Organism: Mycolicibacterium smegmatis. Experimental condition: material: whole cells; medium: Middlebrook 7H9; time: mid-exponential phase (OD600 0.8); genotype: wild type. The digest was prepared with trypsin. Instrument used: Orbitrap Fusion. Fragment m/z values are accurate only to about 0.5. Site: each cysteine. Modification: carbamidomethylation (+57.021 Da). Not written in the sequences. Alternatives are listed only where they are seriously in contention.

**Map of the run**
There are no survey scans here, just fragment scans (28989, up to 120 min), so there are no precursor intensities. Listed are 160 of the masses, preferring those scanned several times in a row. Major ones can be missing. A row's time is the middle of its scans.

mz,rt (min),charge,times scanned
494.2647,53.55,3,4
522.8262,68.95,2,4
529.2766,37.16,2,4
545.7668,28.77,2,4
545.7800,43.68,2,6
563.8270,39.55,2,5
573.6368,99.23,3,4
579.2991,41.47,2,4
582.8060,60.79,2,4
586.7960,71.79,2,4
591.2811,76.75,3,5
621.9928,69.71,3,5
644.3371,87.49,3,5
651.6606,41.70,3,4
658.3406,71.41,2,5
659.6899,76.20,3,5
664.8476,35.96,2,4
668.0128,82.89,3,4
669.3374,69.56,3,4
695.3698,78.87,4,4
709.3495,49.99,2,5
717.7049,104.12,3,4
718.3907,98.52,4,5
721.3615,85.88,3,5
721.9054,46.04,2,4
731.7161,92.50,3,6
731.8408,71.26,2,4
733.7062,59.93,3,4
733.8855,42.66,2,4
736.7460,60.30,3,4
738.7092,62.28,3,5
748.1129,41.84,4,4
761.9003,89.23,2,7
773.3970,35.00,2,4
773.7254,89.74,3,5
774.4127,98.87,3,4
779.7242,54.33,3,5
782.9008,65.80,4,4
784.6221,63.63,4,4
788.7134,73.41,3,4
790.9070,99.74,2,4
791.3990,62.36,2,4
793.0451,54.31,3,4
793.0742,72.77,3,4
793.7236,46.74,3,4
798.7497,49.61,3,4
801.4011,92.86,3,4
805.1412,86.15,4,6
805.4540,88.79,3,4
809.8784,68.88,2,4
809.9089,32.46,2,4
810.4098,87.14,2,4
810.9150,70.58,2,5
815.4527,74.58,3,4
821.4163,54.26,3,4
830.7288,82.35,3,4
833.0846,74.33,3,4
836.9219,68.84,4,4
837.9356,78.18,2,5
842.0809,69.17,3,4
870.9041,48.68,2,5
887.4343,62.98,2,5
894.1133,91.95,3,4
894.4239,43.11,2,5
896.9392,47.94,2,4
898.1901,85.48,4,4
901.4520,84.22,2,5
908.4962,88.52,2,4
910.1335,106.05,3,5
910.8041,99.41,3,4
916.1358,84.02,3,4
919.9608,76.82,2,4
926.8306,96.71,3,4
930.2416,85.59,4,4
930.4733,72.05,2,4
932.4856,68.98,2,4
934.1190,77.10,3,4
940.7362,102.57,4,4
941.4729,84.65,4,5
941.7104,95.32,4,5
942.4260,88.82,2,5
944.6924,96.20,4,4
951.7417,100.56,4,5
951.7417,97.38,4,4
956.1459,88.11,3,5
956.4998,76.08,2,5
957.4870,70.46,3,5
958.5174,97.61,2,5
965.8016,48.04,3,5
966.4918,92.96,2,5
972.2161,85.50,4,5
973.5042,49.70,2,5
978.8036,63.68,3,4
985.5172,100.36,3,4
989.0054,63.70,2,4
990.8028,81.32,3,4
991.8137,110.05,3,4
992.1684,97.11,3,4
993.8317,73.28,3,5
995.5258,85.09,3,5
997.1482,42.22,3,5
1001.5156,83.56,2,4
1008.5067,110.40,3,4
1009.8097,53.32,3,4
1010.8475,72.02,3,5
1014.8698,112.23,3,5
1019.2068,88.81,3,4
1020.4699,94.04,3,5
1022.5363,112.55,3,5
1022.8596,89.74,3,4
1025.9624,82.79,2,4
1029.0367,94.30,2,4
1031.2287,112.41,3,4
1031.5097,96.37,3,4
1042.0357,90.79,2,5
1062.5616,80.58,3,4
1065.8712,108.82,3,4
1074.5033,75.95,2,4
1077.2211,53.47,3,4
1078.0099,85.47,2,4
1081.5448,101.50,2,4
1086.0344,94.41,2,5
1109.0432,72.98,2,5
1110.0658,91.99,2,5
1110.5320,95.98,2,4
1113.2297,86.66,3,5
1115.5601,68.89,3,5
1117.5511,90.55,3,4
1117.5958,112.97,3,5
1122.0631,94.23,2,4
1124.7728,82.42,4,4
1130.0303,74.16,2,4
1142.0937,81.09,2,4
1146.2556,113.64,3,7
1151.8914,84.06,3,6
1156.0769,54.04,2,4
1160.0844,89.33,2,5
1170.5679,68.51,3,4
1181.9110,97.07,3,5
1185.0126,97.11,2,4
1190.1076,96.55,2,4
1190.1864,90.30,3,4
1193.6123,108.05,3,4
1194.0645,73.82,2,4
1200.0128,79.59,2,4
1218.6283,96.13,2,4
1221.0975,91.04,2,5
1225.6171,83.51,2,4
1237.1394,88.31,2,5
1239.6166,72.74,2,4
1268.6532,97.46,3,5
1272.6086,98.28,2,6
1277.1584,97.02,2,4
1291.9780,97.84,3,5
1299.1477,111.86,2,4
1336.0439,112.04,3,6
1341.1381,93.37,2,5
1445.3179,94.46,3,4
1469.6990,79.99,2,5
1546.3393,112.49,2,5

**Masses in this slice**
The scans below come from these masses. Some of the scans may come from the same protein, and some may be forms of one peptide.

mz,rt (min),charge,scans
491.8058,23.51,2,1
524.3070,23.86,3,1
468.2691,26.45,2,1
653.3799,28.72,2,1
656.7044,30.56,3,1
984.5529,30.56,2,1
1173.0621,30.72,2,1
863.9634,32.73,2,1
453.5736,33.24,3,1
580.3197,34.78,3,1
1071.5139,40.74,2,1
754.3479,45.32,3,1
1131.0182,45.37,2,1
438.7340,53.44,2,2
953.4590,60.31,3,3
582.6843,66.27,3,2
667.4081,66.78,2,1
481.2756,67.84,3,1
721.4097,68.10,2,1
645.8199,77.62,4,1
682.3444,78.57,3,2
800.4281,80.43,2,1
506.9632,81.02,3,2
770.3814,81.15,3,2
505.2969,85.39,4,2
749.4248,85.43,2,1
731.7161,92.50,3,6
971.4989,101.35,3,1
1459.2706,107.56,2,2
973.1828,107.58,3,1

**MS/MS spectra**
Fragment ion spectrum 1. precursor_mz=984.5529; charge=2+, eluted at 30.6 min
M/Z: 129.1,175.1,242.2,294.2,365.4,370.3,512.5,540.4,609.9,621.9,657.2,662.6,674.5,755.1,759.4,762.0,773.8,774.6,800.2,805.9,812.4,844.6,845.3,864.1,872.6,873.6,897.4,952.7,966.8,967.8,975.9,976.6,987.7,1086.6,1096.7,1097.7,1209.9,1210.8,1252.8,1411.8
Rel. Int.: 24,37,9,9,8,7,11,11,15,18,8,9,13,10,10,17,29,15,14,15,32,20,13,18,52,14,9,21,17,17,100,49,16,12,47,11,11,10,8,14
Shortlist: {"LKQAVGERVDVVGGNVATR": "99%"}
From: Inosine-5'-monophosphate dehydrogenase (guaB, I7G4D6)
Interpreted peaks:
ion	m/z
y1	175.1
b2	242.2
b3	370.3
a5	512.5
b5	540.4
y12 2+	621.9
y7-NH3	657.2
y7	674.5
b15 2+	762.0
y16 2+	800.2
y17 2+	864.1
y9	872.6
y9 isotope	873.6
precursor-H2O 2+	975.9
y10	987.7
y11	1086.6
b10	1096.7
b10 isotope	1097.7
y14-NH3	1411.8

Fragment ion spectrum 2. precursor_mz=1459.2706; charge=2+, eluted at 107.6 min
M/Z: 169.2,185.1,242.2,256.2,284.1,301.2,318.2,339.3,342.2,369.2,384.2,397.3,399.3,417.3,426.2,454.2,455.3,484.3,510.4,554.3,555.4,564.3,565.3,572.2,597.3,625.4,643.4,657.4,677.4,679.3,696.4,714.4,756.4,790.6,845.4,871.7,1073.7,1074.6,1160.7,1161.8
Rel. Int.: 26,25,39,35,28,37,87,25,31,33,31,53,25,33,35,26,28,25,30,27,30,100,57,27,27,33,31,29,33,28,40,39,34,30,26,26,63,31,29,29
Shortlist: {"ALAAGASTAMLGSLLAGTAESPGELIFVNGK": "90%"}
From: Inosine-5'-monophosphate dehydrogenase (guaB, I7G4D6)
Interpreted peaks:
ion	m/z
b2	185.1
b3	256.2
y3-NH3	301.2
y3	318.2
b5	384.2
y4-H2O	399.3
y4	417.3
b6	455.3
y5	564.3
b8-H2O	625.4
b8	643.4
y6	677.4
b9-H2O	696.4
b9	714.4
y7	790.6
b10	845.4
y10	1073.7
y10 isotope	1074.6
y11	1160.7

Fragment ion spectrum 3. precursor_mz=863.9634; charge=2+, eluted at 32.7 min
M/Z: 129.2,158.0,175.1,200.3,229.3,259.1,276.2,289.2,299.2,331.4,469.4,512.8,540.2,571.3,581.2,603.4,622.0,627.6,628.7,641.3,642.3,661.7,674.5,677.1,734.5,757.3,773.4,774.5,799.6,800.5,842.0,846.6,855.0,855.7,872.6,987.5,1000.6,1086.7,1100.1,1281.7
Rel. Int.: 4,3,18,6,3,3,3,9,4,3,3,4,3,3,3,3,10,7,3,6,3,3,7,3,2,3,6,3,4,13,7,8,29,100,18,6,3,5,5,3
Against scan 1, the neutral mass is about 241.18 Da lighter. Recurring here: scan 1's y1, y7, y9, y10, y11 and y12 2+. Moved by the same mass: that scan's b5 to 299.2 (b3 here).
Shortlist: {"QAVGERVDVVGGNVATR": "99%"}
From: Inosine-5'-monophosphate dehydrogenase (guaB, I7G4D6)
Interpreted peaks:
ion	m/z
y1-NH3	158.0
y1	175.1
b2	200.3
y2-NH3	259.1
y2	276.2
b3	299.2
y12 2+	622.0
b6	641.3
b6 isotope	642.3
y7	674.5
y8	773.4
y8 isotope	774.5
precursor-H2O 2+	855.0
y9	872.6
y10	987.5
y11	1086.7
b13	1281.7

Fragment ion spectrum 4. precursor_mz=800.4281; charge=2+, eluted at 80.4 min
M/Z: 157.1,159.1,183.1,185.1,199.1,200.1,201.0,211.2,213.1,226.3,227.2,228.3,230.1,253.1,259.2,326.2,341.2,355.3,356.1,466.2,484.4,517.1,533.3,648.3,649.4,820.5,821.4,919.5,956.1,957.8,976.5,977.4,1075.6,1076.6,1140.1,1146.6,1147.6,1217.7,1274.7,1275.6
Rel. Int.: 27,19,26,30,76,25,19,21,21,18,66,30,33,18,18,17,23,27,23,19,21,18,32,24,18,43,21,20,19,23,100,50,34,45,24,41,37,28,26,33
Shortlist: {"LLVGAAVGVGDDAWTR": "99%"}
From: Inosine-5'-monophosphate dehydrogenase (guaB, I7G4D6)
Interpreted peaks:
ion	m/z
y1-H2O	157.1
immonium W	159.1
a2	199.1
b2	227.2
y2-NH3	259.2
b3	326.2
a4	355.3
y4	533.3
y5	648.3
y7	820.5
y7 isotope	821.4
y8	919.5
y9	976.5
y9 isotope	977.4
y10	1075.6
y11	1146.6
y11 isotope	1147.6
y12	1217.7
y13	1274.7

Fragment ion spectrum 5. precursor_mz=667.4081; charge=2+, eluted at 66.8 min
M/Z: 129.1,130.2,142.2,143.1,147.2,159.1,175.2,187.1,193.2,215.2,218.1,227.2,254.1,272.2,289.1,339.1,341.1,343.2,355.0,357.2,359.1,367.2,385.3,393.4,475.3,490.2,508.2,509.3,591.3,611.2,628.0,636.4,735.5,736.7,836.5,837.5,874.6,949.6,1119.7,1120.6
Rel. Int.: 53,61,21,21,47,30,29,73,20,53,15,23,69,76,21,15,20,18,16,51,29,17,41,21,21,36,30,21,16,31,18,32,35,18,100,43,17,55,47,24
Shortlist: {"LTGLITVKDFVK": "99%"}
From: Inosine-5'-monophosphate dehydrogenase (guaB, I7G4D6)
Interpreted peaks:
ion	m/z
y1-H2O	129.1
y1-NH3	130.2
y1	147.2
a2	187.1
b2	215.2
b3-H2O	254.1
b3	272.2
a4	357.2
b4-H2O	367.2
b4	385.3
y3	393.4
y8 2+	475.3
y4	508.2
y11 2+	611.2
y5	636.4
y6	735.5
y6 isotope	736.7
y7	836.5
y7 isotope	837.5
y8	949.6
y10	1119.7
y10 isotope	1120.6

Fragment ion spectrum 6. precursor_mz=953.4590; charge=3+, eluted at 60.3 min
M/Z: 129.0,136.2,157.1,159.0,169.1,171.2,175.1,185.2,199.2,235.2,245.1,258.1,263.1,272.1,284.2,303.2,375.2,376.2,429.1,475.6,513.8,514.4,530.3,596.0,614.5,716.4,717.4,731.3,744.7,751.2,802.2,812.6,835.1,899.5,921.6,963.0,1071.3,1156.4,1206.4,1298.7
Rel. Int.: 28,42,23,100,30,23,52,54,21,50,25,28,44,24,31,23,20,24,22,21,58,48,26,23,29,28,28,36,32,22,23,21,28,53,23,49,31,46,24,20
Shortlist: {"VYLATGLTDVGRPEAEHEEADMEVAR": "90%"}
From: NTP pyrophosphohydrolase including oxidative damage repair enzymes (MSMEI_3655, I7G3I3)
Interpreted peaks:
ion	m/z
immonium Y	136.2
y1-H2O	157.1
y1	175.1
a2	235.2
b2-H2O	245.1
b2	263.1
y5 2+ or b6 2+	303.2
b3	376.2
b5-H2O	530.3
y17 2+	963.0
y19 2+	1071.3
y21 2+	1156.4
y22 2+	1206.4

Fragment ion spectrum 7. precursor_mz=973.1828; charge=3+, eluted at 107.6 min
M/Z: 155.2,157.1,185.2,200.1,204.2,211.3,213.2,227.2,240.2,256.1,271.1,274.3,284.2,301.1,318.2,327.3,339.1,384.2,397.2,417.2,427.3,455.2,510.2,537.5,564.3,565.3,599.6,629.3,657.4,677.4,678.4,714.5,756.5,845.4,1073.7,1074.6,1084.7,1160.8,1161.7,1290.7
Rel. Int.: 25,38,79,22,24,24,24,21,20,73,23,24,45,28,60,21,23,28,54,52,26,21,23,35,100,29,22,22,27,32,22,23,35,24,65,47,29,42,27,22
Same neutral mass as scan 2, at another charge and at about the same time. Shared peaks include that scan's b9, b10, y3, y4, y5, y6, y10 and y11.
Shortlist: {"ALAAGASTAMLGSLLAGTAESPGELIFVNGK": "90%"}
From: Inosine-5'-monophosphate dehydrogenase (guaB, I7G4D6)
Interpreted peaks:
ion	m/z
a2	157.1
b2	185.2
y2	204.2
b3	256.1
y3-NH3	301.1
y3	318.2
b4	327.3
b5	384.2
y4	417.2
a6	427.3
b6	455.2
y10 2+	537.5
y5	564.3
y5 isotope	565.3
y6	677.4
b9	714.5
b10	845.4
y10	1073.7
y10 isotope	1074.6
y11	1160.8
y11 isotope	1161.7

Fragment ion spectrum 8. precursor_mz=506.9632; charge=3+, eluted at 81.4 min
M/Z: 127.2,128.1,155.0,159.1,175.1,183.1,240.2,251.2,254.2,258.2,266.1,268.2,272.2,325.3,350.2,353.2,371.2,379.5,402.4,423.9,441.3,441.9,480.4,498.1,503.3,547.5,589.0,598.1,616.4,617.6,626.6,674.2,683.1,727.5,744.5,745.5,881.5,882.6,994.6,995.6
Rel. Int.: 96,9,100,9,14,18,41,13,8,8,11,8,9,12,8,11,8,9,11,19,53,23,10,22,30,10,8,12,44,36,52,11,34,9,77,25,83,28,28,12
Shortlist: {"GPLGTVIHQLTGGLR": "99%"}
From: Inosine-5'-monophosphate dehydrogenase (guaB, I7G4D6)
Interpreted peaks:
ion	m/z
a2	127.2
b2	155.0
y1	175.1
a3	240.2
b6-H2O 2+	254.2
b3	268.2
b4	325.3
b8-H2O 2+	379.5
y4	402.4
y8 2+	441.3
y9 2+	498.1
y5	503.3
y10 2+	547.5
y11-H2O 2+	589.0
y11 2+	598.1
y6	616.4
y12 2+	626.6
y13 2+	683.1
y7	744.5
y7 isotope	745.5
y8	881.5
y8 isotope	882.6
y9	994.6
y9 isotope	995.6

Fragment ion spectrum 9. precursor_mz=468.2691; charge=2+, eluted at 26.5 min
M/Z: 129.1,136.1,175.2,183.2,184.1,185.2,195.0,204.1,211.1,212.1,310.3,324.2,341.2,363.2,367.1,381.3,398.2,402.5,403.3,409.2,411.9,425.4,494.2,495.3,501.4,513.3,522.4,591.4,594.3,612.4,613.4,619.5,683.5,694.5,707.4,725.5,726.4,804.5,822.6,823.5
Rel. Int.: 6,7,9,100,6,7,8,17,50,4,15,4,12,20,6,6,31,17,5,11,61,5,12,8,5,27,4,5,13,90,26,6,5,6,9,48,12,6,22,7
Shortlist: {"LPIVDGHGK": "99%"}
From: Inosine-5'-monophosphate dehydrogenase (guaB, I7G4D6)
Interpreted peaks:
ion	m/z
y1-H2O	129.1
a2	183.2
y2	204.1
b2	211.1
y3	341.2
y7 2+	363.2
y4-NH3	381.3
y4	398.2
y8 2+	411.9
y5	513.3
y6-H2O	594.3
y6	612.4
y6 isotope	613.4
y7-H2O	707.4
y7	725.5
y7 isotope	726.4
y8-H2O	804.5
y8	822.6
y8 isotope	823.5

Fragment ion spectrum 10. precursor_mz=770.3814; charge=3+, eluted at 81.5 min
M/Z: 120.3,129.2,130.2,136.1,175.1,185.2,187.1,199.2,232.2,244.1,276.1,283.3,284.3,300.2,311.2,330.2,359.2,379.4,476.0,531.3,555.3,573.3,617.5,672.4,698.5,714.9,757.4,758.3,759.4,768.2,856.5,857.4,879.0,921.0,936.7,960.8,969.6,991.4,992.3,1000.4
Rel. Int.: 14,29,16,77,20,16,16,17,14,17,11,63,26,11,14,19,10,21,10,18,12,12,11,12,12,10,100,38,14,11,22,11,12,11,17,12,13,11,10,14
Shortlist: {"YFQDDVLSEDKLVPEGIEGR": "99%"}
From: Inosine-5'-monophosphate dehydrogenase (guaB, I7G4D6)
Interpreted peaks:
ion	m/z
immonium F	120.3
immonium Y	136.1
y1	175.1
y2	232.2
a2	283.3
b2	311.2
y7 2+	379.4
y5	531.3
y13 2+	714.9
y7	757.4
y7 isotope	758.3
y8	856.5
y8 isotope	857.4
y9	969.6
y18 2+	1000.4

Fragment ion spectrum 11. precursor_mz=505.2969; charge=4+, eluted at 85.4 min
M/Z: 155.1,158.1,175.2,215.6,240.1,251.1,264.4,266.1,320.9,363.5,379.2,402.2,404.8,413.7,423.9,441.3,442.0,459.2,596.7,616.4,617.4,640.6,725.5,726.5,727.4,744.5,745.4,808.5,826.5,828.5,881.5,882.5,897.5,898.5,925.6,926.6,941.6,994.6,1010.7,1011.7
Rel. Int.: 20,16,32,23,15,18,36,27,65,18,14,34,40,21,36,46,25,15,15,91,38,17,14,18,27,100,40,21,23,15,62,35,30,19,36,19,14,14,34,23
Relative to scan 8, the neutral mass is about 499.29 Da heavier. The peaks in common include scan 8's y1, y4, y6, y7, y8, y8 2+ and y9.
Shortlist: {"VPFRGPLGTVIHQLTGGLR": "99%"}
From: Inosine-5'-monophosphate dehydrogenase (guaB, I7G4D6)
Interpreted peaks:
ion	m/z
y1-NH3	158.1
y1	175.2
y4	402.2
y8 2+	441.3
y6	616.4
y6 isotope	617.4
y18 3+	640.6
y7-H2O	726.5
y7-NH3	727.4
y7	744.5
y7 isotope	745.4
b16-H2O 2+	828.5
y8	881.5
y8 isotope	882.5
b9	925.6
b9 isotope	926.6
y9	994.6

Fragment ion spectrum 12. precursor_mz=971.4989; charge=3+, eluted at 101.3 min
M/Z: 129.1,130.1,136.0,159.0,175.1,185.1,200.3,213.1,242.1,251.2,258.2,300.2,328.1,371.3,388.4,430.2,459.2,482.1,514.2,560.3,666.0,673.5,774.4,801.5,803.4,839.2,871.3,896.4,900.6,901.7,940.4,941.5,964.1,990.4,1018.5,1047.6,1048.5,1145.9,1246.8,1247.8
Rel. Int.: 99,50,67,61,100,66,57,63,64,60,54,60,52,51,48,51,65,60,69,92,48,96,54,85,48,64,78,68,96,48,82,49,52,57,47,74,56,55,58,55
Shortlist: {"AAM(+15.99)GYTGSATIEQLQQAQFVQITAAGLK": "90%"}
From: Inosine-5'-monophosphate dehydrogenase (guaB, I7G4D6)
Interpreted peaks:
ion	m/z
y1-H2O	129.1
immonium Y	136.0
y4	388.4
y5	459.2
y6	560.3
y7	673.5
y8	801.5
y9	900.6
y9 isotope	901.7
y10	1047.6
y10 isotope	1048.5
y12	1246.8
y12 isotope	1247.8

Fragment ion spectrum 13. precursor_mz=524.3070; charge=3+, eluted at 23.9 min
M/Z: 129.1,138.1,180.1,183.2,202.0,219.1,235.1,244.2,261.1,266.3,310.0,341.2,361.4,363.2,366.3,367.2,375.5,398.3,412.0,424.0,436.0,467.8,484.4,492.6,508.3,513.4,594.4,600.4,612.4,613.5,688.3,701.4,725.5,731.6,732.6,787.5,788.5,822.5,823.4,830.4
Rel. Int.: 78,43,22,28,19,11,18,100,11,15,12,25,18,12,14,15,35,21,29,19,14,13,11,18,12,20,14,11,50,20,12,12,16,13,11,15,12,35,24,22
Compared with scan 9, this peptide measures about 635.38 Da heavier. The peaks in common include that scan's y3, y4, y5, y6, y7, y7 2+, y8 and y8 2+.
Shortlist: {"HKIEKLPIVDGHGK": "99%"}
From: Inosine-5'-monophosphate dehydrogenase (guaB, I7G4D6)
Interpreted peaks:
ion	m/z
y1-H2O	129.1
b2	266.3
y3	341.2
y7 2+	363.2
b6 2+	375.5
y4	398.3
y8 2+	412.0
b7 2+	424.0
b4	508.3
y5	513.4
y6	612.4
y6 isotope	613.5
y7	725.5
b6-H2O	731.6
y8	822.5
y8 isotope	823.4

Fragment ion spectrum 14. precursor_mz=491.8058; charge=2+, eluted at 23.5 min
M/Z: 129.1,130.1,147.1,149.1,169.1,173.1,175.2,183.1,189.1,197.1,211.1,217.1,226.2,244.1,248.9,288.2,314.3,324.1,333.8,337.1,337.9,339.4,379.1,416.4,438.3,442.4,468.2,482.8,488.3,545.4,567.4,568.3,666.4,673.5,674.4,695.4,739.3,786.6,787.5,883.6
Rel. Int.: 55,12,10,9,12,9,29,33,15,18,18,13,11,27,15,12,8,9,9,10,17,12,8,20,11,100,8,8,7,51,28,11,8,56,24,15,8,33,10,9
Shortlist: {"VPLKEAVAR": "99%"}
From: NTP pyrophosphohydrolase including oxidative damage repair enzymes (MSMEI_3655, I7G3I3)
Interpreted peaks:
ion	m/z
a2	169.1
y1	175.2
b2	197.1
y4	416.4
b4	438.3
y8 2+	442.4
precursor-H2O 2+	482.8
y5	545.4
b5	567.4
b5 isotope	568.3
y6	673.5
y6 isotope	674.4
y7	786.6
y7 isotope	787.5
y8	883.6

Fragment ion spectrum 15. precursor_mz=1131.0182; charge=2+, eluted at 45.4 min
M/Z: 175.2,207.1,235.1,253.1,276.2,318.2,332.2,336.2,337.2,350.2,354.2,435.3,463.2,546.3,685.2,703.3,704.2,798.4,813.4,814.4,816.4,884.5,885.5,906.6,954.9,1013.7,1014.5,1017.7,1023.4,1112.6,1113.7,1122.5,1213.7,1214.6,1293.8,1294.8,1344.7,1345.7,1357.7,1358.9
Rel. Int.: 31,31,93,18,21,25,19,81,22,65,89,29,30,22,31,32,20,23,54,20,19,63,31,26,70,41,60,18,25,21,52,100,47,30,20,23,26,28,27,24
Shortlist: {"ESHPHDITMTVEAPNYYTR": "99%"}
From: Inosine-5'-monophosphate dehydrogenase (guaB, I7G4D6)
Interpreted peaks:
ion	m/z
y1	175.2
y2	276.2
b3-H2O	336.2
b3	354.2
b6-H2O	685.2
b6	703.3
b7-H2O	798.4
y6	813.4
y6 isotope	814.4
b7	816.4
y7	884.5
y7 isotope	885.5
y16 2+	954.9
y8	1013.7
y17 2+	1023.4
y9	1112.6
y10	1213.7
y10 isotope	1214.6
y11	1344.7

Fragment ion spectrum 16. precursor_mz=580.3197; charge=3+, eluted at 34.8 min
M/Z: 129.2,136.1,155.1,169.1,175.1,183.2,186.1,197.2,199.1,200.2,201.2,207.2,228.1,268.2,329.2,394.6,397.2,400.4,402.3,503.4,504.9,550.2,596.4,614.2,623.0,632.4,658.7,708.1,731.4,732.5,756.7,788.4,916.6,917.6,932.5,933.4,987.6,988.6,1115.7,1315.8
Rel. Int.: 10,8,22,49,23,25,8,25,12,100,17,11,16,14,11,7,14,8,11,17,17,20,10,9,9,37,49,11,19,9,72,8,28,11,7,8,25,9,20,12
Shortlist: {"NLPVAEQAGQVETVKR": "99%"}
From: Inosine-5'-monophosphate dehydrogenase (guaB, I7G4D6)
Interpreted peaks:
ion	m/z
y1	175.1
a2	200.2
b2	228.1
y3	402.3
y4	503.4
b10 2+ or y14 3+	504.9
a6	596.4
y11 2+	623.0
y5	632.4
y12 2+	658.7
y13 2+	708.1
y6	731.4
y6 isotope	732.5
y14 2+	756.7
y8	916.6
y8 isotope	917.6
y9	987.6
y9 isotope	988.6
y10	1115.7
y12	1315.8

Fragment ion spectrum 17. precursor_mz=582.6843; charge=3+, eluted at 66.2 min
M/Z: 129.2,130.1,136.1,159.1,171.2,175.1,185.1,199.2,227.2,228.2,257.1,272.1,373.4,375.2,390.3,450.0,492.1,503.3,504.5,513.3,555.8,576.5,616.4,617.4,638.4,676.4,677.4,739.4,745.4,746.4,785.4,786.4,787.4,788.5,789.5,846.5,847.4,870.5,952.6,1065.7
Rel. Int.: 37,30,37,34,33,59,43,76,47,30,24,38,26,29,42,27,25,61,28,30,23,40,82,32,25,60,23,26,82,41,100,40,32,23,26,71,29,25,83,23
Shortlist: {"ILVVGAGAIGGVTAAHLAR": "90%"}
From: 2-dehydropantoate 2-reductase (panE, A0R5Z9)
Interpreted peaks:
ion	m/z
y1	175.1
a2	199.2
b2	227.2
y6	638.4
y7	739.4
y10	952.6
y11	1065.7

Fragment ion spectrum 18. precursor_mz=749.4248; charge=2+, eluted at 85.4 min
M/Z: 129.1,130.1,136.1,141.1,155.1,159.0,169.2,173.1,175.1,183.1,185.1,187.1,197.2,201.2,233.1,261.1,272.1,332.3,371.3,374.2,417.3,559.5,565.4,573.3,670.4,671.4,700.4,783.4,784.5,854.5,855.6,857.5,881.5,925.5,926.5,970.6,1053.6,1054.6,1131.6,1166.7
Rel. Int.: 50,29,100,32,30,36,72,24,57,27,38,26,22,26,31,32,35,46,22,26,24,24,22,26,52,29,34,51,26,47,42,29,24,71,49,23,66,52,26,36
Shortlist: {"APYLQAALGPLVER": "99%"}
From: 2-dehydropantoate 2-reductase (panE, A0R5Z9)
Interpreted peaks:
ion	m/z
immonium Y	136.1
a2	141.1
b2	169.2
y1	175.1
b3	332.3
a4	417.3
b5	573.3
y6	670.4
y6 isotope	671.4
y7	783.4
y7 isotope	784.5
y8	854.5
a9	857.5
y9	925.5
y9 isotope	926.5
y10	1053.6
y10 isotope	1054.6
y11	1166.7

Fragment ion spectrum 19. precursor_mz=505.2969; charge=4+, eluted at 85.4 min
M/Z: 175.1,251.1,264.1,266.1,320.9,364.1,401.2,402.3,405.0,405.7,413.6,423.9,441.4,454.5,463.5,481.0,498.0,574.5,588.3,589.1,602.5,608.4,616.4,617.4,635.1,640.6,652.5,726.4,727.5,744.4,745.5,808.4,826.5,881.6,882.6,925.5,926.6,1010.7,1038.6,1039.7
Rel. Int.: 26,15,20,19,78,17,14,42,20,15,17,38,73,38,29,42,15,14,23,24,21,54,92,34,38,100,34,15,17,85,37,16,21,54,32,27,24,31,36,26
Same precursor as scan 11 and at about the same time. The peaks in common include that scan's b9, y1, y4, y6, y7, y8, y8 2+ and y18 3+.
Shortlist: {"VPFRGPLGTVIHQLTGGLR": "99%"}
From: Inosine-5'-monophosphate dehydrogenase (guaB, I7G4D6)
Interpreted peaks:
ion	m/z
y1	175.1
y4	402.3
y8 2+	441.4
b9-H2O 2+	454.5
b9 2+	463.5
y9 2+	498.0
y11-H2O 2+	589.1
y6	616.4
y6 isotope	617.4
y18 3+	640.6
y7-H2O	726.4
y7	744.4
y7 isotope	745.5
y8	881.6
y8 isotope	882.6
b9	925.5

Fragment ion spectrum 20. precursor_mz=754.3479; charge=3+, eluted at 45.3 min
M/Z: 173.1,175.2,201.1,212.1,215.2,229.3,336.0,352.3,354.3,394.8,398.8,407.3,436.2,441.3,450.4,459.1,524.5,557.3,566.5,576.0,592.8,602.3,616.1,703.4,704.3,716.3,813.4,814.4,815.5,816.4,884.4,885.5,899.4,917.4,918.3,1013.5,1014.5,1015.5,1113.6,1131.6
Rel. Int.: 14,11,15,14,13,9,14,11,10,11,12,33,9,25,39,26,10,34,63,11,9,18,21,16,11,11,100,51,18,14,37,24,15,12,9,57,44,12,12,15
Same neutral mass as scan 15, at another charge and at about the same time. Shared peaks include scan 15's b3, b6, y1, y6, y7 and y8.
Shortlist: {"ESHPHDITMTVEAPNYYTR": "99%"}
From: Inosine-5'-monophosphate dehydrogenase (guaB, I7G4D6)
Interpreted peaks:
ion	m/z
y1	175.2
b6 2+	352.3
b3	354.3
y6 2+	407.3
b8 2+	459.1
b10-H2O 2+	566.5
y4	602.3
b11-H2O 2+	616.1
b6	703.4
y5	716.3
y6	813.4
y6 isotope	814.4
y7	884.4
y7 isotope	885.5
b8-H2O	899.4
b8	917.4
b8 isotope	918.3
y8	1013.5
y8 isotope	1014.5

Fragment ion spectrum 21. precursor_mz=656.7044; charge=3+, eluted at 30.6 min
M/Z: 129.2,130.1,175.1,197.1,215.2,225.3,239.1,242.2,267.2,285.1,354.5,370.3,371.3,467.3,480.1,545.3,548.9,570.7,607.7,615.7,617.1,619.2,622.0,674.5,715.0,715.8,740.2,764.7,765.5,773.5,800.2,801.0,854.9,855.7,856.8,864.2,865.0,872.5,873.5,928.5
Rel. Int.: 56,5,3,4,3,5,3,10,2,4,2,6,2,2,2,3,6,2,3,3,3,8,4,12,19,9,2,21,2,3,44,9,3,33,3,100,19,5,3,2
The same neutral mass as scan 1, at another charge and at about the same time. Shared peaks include that scan's b2, b3, y1, y7, y9, y12 2+, y16 2+ and y17 2+.
Shortlist: {"LKQAVGERVDVVGGNVATR": "99%"}
From: Inosine-5'-monophosphate dehydrogenase (guaB, I7G4D6)
Interpreted peaks:
ion	m/z
y1	175.1
b2-NH3	225.3
b2	242.2
b3	370.3
b10 2+	548.9
y12 2+	622.0
y7	674.5
y14 2+	715.0
y15 2+	764.7
y8	773.5
y16 2+	800.2
y17 2+	864.2
y9	872.5
y9 isotope	873.5

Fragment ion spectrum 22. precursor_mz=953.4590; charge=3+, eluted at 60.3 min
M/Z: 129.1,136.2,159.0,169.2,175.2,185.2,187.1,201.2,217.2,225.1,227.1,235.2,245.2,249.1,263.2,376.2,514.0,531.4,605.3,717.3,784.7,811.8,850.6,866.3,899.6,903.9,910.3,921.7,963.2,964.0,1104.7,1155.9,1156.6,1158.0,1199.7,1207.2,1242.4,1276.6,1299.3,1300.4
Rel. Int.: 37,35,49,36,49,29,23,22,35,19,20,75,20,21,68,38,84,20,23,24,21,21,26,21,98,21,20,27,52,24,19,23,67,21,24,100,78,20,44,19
The same precursor as scan 6 and at about the same time. Shared peaks include scan 6's b2, b3, y1, y17 2+ and y21 2+.
Shortlist: {"VYLATGLTDVGRPEAEHEEADMEVAR": "60%", "none of these": "40%"}
From: NTP pyrophosphohydrolase including oxidative damage repair enzymes (MSMEI_3655, I7G3I3), if the peptide is right
Interpreted peaks:
ion	m/z
immonium Y	136.2
y1	175.2
a2	235.2
b2-H2O	245.2
b2	263.2
b3	376.2
y5 or b6	605.3
y17 2+	963.2
y21 2+	1155.9
y23 2+	1242.4

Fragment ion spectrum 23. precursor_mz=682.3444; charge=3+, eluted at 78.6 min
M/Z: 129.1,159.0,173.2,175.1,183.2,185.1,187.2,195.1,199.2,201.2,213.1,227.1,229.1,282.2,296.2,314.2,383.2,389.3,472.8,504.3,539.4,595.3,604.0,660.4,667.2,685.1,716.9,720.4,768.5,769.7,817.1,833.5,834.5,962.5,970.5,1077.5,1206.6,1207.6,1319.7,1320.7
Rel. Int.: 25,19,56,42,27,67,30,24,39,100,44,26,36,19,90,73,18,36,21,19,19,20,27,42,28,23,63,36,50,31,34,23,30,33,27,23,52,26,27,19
Shortlist: {"DPTVTVLIEDGHTYDTLR": "99%"}
From: Pyridoxamine 5'-phosphate oxidase family protein (MSMEG_0048, A0QNH8)
Interpreted peaks:
ion	m/z
y1	175.1
a2	185.1
b2-H2O or y3 2+	195.1
b2	213.1
b3-H2O	296.2
b3	314.2
y3	389.3
y4	504.3
y9 2+	539.4
y10 2+	604.0
y11 2+	660.4
y12 2+	716.9
y6	768.5
y14 2+	817.1
y8	962.5
y9	1077.5
y10	1206.6
y10 isotope	1207.6
y11	1319.7
y11 isotope	1320.7

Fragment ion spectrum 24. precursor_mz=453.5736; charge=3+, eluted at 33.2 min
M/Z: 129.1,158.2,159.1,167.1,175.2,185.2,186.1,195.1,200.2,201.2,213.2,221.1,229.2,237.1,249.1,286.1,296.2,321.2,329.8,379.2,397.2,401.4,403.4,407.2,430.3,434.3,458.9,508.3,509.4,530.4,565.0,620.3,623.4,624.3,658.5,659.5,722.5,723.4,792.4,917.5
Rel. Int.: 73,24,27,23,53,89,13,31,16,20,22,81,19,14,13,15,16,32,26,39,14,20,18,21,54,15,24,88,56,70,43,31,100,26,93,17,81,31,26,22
Shortlist: {"IVETGHVDGLYR": "99%"}
From: Oligopeptide transport ATP-binding protein AppF (MSMEG_0639, A0QQ61)
Interpreted peaks:
ion	m/z
y1-NH3	158.2
y1	175.2
a2	185.2
b2	213.2
y2-NH3	321.2
y7 2+	430.3
y3-NH3	434.3
y8 2+	458.9
y4	508.3
y5 or y11 2+	623.4
y6	722.5
y6 isotope	723.4

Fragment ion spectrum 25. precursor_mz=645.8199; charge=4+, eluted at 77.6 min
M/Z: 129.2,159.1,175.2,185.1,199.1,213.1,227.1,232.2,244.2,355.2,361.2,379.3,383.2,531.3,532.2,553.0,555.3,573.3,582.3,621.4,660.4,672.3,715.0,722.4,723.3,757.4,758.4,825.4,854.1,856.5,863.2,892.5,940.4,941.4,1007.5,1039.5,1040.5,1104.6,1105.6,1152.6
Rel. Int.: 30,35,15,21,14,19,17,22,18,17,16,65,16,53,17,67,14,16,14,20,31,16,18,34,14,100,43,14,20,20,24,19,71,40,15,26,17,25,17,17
Against scan 10, the neutral mass is about 271.13 Da heavier. Shared peaks include that scan's y1, y2, y5, y7, y7 2+, y8 and y13 2+. Moved by the same mass: scan 10's b2 to 582.3 (b4 here).
Shortlist: {"DRYFQDDVLSEDKLVPEGIEGR": "99%"}
From: Inosine-5'-monophosphate dehydrogenase (guaB, I7G4D6)
Interpreted peaks:
ion	m/z
y1	175.2
y2	232.2
a2	244.2
y3	361.2
y7 2+	379.3
y5	531.3
y5 isotope	532.2
b4	582.3
y6	660.4
y13 2+	715.0
y7	757.4
y7 isotope	758.4
b6	825.4
b14-H2O 2+	854.1
y8	856.5
b14 2+	863.2
b7	940.4
b7 isotope	941.4
b8	1039.5
b8 isotope	1040.5
b9	1152.6

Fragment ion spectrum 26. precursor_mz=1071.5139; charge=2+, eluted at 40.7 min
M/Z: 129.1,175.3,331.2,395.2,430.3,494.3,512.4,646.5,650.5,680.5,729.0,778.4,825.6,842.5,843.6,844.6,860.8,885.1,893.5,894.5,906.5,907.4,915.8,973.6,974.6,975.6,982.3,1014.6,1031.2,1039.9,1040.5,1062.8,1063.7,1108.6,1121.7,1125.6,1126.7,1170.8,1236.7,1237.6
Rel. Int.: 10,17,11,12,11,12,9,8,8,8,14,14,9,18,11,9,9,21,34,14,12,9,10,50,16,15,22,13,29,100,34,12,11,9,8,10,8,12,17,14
Shortlist: {"DMRFEVDQSKPVSEVM(+15.99)TK": "90%"}
From: Inosine-5'-monophosphate dehydrogenase (guaB, I7G4D6)
Interpreted peaks:
ion	m/z
y1-H2O	129.1
y3	395.2
y4	494.3
b6	778.4
b7	893.5
b7 isotope	894.5
y8	906.5
precursor-H2O 2+	1062.8
b9	1108.6
y10	1121.7
b10	1236.7
b10 isotope	1237.6

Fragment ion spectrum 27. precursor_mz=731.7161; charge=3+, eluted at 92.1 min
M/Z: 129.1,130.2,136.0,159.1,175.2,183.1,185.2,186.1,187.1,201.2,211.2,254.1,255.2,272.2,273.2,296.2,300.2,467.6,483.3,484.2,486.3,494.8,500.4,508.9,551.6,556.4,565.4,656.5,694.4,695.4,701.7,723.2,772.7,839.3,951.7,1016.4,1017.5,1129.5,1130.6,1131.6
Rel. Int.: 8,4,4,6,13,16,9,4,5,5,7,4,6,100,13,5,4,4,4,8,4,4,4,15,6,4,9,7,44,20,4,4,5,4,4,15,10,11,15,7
Shortlist: {"TPFHPYSDALLSAVPIPDPR": "90%"}
From: Oligopeptide transport ATP-binding protein AppF (MSMEG_0639, A0QQ61)
Interpreted peaks:
ion	m/z
immonium Y	136.0
y1	175.2
y2-H2O	254.1
y2-NH3	255.2
y2	272.2
b4	483.3
y4	484.2
b9 2+	508.9
b10-H2O 2+	556.4
b10 2+	565.4
b12-H2O 2+	656.5
y6	694.4
y6 isotope	695.4
b9	1016.4
b9 isotope	1017.5
b10	1129.5

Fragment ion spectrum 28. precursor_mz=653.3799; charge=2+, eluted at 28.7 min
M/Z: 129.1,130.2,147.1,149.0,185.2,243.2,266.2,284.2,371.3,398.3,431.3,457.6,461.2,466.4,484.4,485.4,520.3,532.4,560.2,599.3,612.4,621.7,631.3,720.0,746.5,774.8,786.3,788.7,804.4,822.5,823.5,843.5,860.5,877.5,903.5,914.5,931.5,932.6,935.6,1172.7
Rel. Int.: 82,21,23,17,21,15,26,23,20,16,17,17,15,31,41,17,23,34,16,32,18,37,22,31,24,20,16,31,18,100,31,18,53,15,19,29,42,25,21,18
Compared with scan 13, this peptide measures about 265.15 Da lighter. Shared peaks include scan 13's y4, y6 and y8. Moved by the same mass: that scan's b4 to 243.2 (b2 here).
Shortlist: {"IEKLPIVDGHGK": "95%"}
From: Inosine-5'-monophosphate dehydrogenase (guaB, I7G4D6)
Interpreted peaks:
ion	m/z
y1-H2O	129.1
y1	147.1
b2	243.2
b3	371.3
y4	398.3
b4-H2O	466.4
b4	484.4
b4 isotope	485.4
y10 2+	532.4
y6	612.4
y8-H2O	804.4
y8	822.5
y8 isotope	823.5
y9	935.6

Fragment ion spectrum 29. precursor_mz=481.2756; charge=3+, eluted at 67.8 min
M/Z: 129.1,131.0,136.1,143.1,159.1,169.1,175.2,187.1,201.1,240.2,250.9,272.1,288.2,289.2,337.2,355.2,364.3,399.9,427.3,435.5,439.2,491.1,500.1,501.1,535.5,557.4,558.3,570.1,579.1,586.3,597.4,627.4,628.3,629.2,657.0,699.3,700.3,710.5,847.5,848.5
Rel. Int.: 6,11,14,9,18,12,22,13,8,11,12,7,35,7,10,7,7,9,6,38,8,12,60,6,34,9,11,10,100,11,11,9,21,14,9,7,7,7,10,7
Shortlist: {"EGVSAEAALGLLRR": "99%"}
From: Inosine-5'-monophosphate dehydrogenase (guaB, I7G4D6)
Interpreted peaks:
ion	m/z
a2	159.1
b2-H2O	169.1
y1	175.2
b2	187.1
b4-H2O	355.2
y6 2+	364.3
y7 2+	399.9
y8 2+	435.5
y9 2+ or b11 2+	500.1
y10 2+	535.5
y4	557.4
y11-H2O 2+	570.1
y11 2+	579.1
y5-NH3	597.4
y12 2+	628.3
y13 2+	657.0
y6-NH3	710.5

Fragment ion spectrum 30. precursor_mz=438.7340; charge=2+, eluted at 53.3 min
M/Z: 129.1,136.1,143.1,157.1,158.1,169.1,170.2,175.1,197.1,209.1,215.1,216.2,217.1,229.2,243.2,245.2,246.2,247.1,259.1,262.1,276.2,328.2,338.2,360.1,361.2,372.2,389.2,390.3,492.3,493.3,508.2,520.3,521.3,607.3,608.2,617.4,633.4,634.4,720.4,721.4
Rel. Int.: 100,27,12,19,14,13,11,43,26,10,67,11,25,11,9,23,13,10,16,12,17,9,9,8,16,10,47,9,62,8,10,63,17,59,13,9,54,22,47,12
Shortlist: {"GVLDMVSR": "99%"}
From: Inosine-5'-monophosphate dehydrogenase (guaB, I7G4D6)
Interpreted peaks:
ion	m/z
a2	129.1
b2	157.1
y1	175.1
y2	262.1
y3	361.2
y4	492.3
y4 isotope	493.3
y5	607.3
y5 isotope	608.2
y6	720.4
y6 isotope	721.4

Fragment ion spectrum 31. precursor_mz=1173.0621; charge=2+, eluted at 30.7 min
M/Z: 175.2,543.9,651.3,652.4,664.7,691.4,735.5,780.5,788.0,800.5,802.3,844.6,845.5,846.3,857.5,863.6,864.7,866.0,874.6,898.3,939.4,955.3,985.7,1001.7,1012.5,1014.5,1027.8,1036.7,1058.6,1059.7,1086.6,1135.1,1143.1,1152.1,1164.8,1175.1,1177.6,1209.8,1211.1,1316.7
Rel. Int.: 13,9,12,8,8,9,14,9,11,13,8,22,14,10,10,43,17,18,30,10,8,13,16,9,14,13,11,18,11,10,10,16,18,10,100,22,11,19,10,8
Shortlist: {"VGLQAEHYNRYPHEFSGGQR": "99%"}
From: Oligopeptide transport ATP-binding protein AppF (MSMEG_0639, A0QQ61)
Interpreted peaks:
ion	m/z
y1	175.2
y6	651.3
b7	735.5
y7	780.5
y14 2+	874.6
y15 2+	939.4
b9	1012.5
y9	1014.5
y10	1177.6
y11-NH3	1316.7

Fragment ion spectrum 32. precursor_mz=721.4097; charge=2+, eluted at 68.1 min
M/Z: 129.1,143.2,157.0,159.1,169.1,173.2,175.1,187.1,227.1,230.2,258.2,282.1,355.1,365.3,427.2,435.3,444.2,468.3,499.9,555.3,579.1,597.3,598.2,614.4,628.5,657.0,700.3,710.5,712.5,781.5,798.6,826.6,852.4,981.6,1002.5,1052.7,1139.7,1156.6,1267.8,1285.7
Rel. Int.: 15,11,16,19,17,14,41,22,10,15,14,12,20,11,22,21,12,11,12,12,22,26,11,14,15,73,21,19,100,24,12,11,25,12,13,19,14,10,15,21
The same neutral mass as scan 29, at another charge and at about the same time. The peaks in common include scan 29's b2, y1, y8 2+, y11 2+, y12 2+ and y13 2+.
Shortlist: {"EGVSAEAALGLLRR": "99%"}
From: Inosine-5'-monophosphate dehydrogenase (guaB, I7G4D6)
Interpreted peaks:
ion	m/z
a2	159.1
b2-H2O	169.1
y1	175.1
b2	187.1
a3	258.2
b4-H2O	355.1
y3-NH3 or b5-NH3	427.2
y8 2+	435.3
b5 or y3	444.2
y9 2+	499.9
b6-H2O	555.3
y11 2+	579.1
y5-NH3	597.3
y5-NH3 isotope	598.2
y5	614.4
y12 2+	628.5
y13 2+	657.0
y6-NH3	710.5
precursor-H2O 2+	712.5
y7-NH3	781.5
y7	798.6
y9-NH3	981.6
y10-NH3	1052.7
y11-NH3	1139.7
y11	1156.6
b13	1267.8

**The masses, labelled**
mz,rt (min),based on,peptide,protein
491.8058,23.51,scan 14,VPLKEAVAR,NTP pyrophosphohydrolase including oxidative damage repair enzymes (I7G3I3)
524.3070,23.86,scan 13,HKIEKLPIVDGHGK,guaB
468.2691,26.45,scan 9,LPIVDGHGK,guaB
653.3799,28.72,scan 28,IEKLPIVDGHGK,guaB
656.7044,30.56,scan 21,LKQAVGERVDVVGGNVATR,guaB
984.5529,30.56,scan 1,LKQAVGERVDVVGGNVATR,guaB
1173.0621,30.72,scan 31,VGLQAEHYNRYPHEFSGGQR,Oligopeptide transport ATP-binding protein AppF (A0QQ61)
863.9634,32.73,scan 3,QAVGERVDVVGGNVATR,guaB
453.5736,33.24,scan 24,IVETGHVDGLYR,Oligopeptide transport ATP-binding protein AppF (A0QQ61)
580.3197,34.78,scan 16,NLPVAEQAGQVETVKR,guaB
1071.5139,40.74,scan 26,DMRFEVDQSKPVSEVM(+15.99)TK,guaB
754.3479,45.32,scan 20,ESHPHDITMTVEAPNYYTR,guaB
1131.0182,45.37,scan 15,ESHPHDITMTVEAPNYYTR,guaB
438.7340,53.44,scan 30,GVLDMVSR,guaB
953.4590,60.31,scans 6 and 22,VYLATGLTDVGRPEAEHEEADMEVAR,NTP pyrophosphohydrolase including oxidative damage repair enzymes (I7G3I3)
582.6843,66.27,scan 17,ILVVGAGAIGGVTAAHLAR,panE
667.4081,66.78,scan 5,LTGLITVKDFVK,guaB
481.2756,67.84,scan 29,EGVSAEAALGLLRR,guaB
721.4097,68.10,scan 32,EGVSAEAALGLLRR,guaB
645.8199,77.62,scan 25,DRYFQDDVLSEDKLVPEGIEGR,guaB
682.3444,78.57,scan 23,DPTVTVLIEDGHTYDTLR,Pyridoxamine 5'-phosphate oxidase family protein (A0QNH8)
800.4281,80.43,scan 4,LLVGAAVGVGDDAWTR,guaB
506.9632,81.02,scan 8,GPLGTVIHQLTGGLR,guaB
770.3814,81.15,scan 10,YFQDDVLSEDKLVPEGIEGR,guaB
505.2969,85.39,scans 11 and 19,VPFRGPLGTVIHQLTGGLR,guaB
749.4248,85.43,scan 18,APYLQAALGPLVER,panE
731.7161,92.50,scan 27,TPFHPYSDALLSAVPIPDPR,Oligopeptide transport ATP-binding protein AppF (A0QQ61)
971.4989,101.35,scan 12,AAM(+15.99)GYTGSATIEQLQQAQFVQITAAGLK,guaB
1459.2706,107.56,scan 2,ALAAGASTAMLGSLLAGTAESPGELIFVNGK,guaB
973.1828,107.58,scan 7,ALAAGASTAMLGSLLAGTAESPGELIFVNGK,guaB

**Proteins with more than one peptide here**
- Scans 1, 2, 3, 4, 5, 7, 8, 9, 10, 11, 12, 13, 15, 16, 19, 20, 21, 25, 26, 28, 29, 30 and 32: 18 peptides of Inosine-5'-monophosphate dehydrogenase (guaB, I7G4D6). These scans cover residues 144-159, 209-226, 234-273, 288-303, 326-352, 421-451 and 477-564 of its 564 residues.
- Scans 6 and 14: 2 peptides of NTP pyrophosphohydrolase including oxidative damage repair enzymes (MSMEI_3655, I7G3I3). These scans cover residues 124-158 of its 206 residues. Scan 22 may belong here too.
- Scans 17 and 18: 2 peptides of 2-dehydropantoate 2-reductase (panE, A0R5Z9). These scans cover residues 6-24 and 82-95 of its 340 residues.
- Scans 24, 27 and 31: 3 peptides of Oligopeptide transport ATP-binding protein AppF (MSMEG_0639, A0QQ61). These scans cover residues 142-161 and 234-265 of its 336 residues.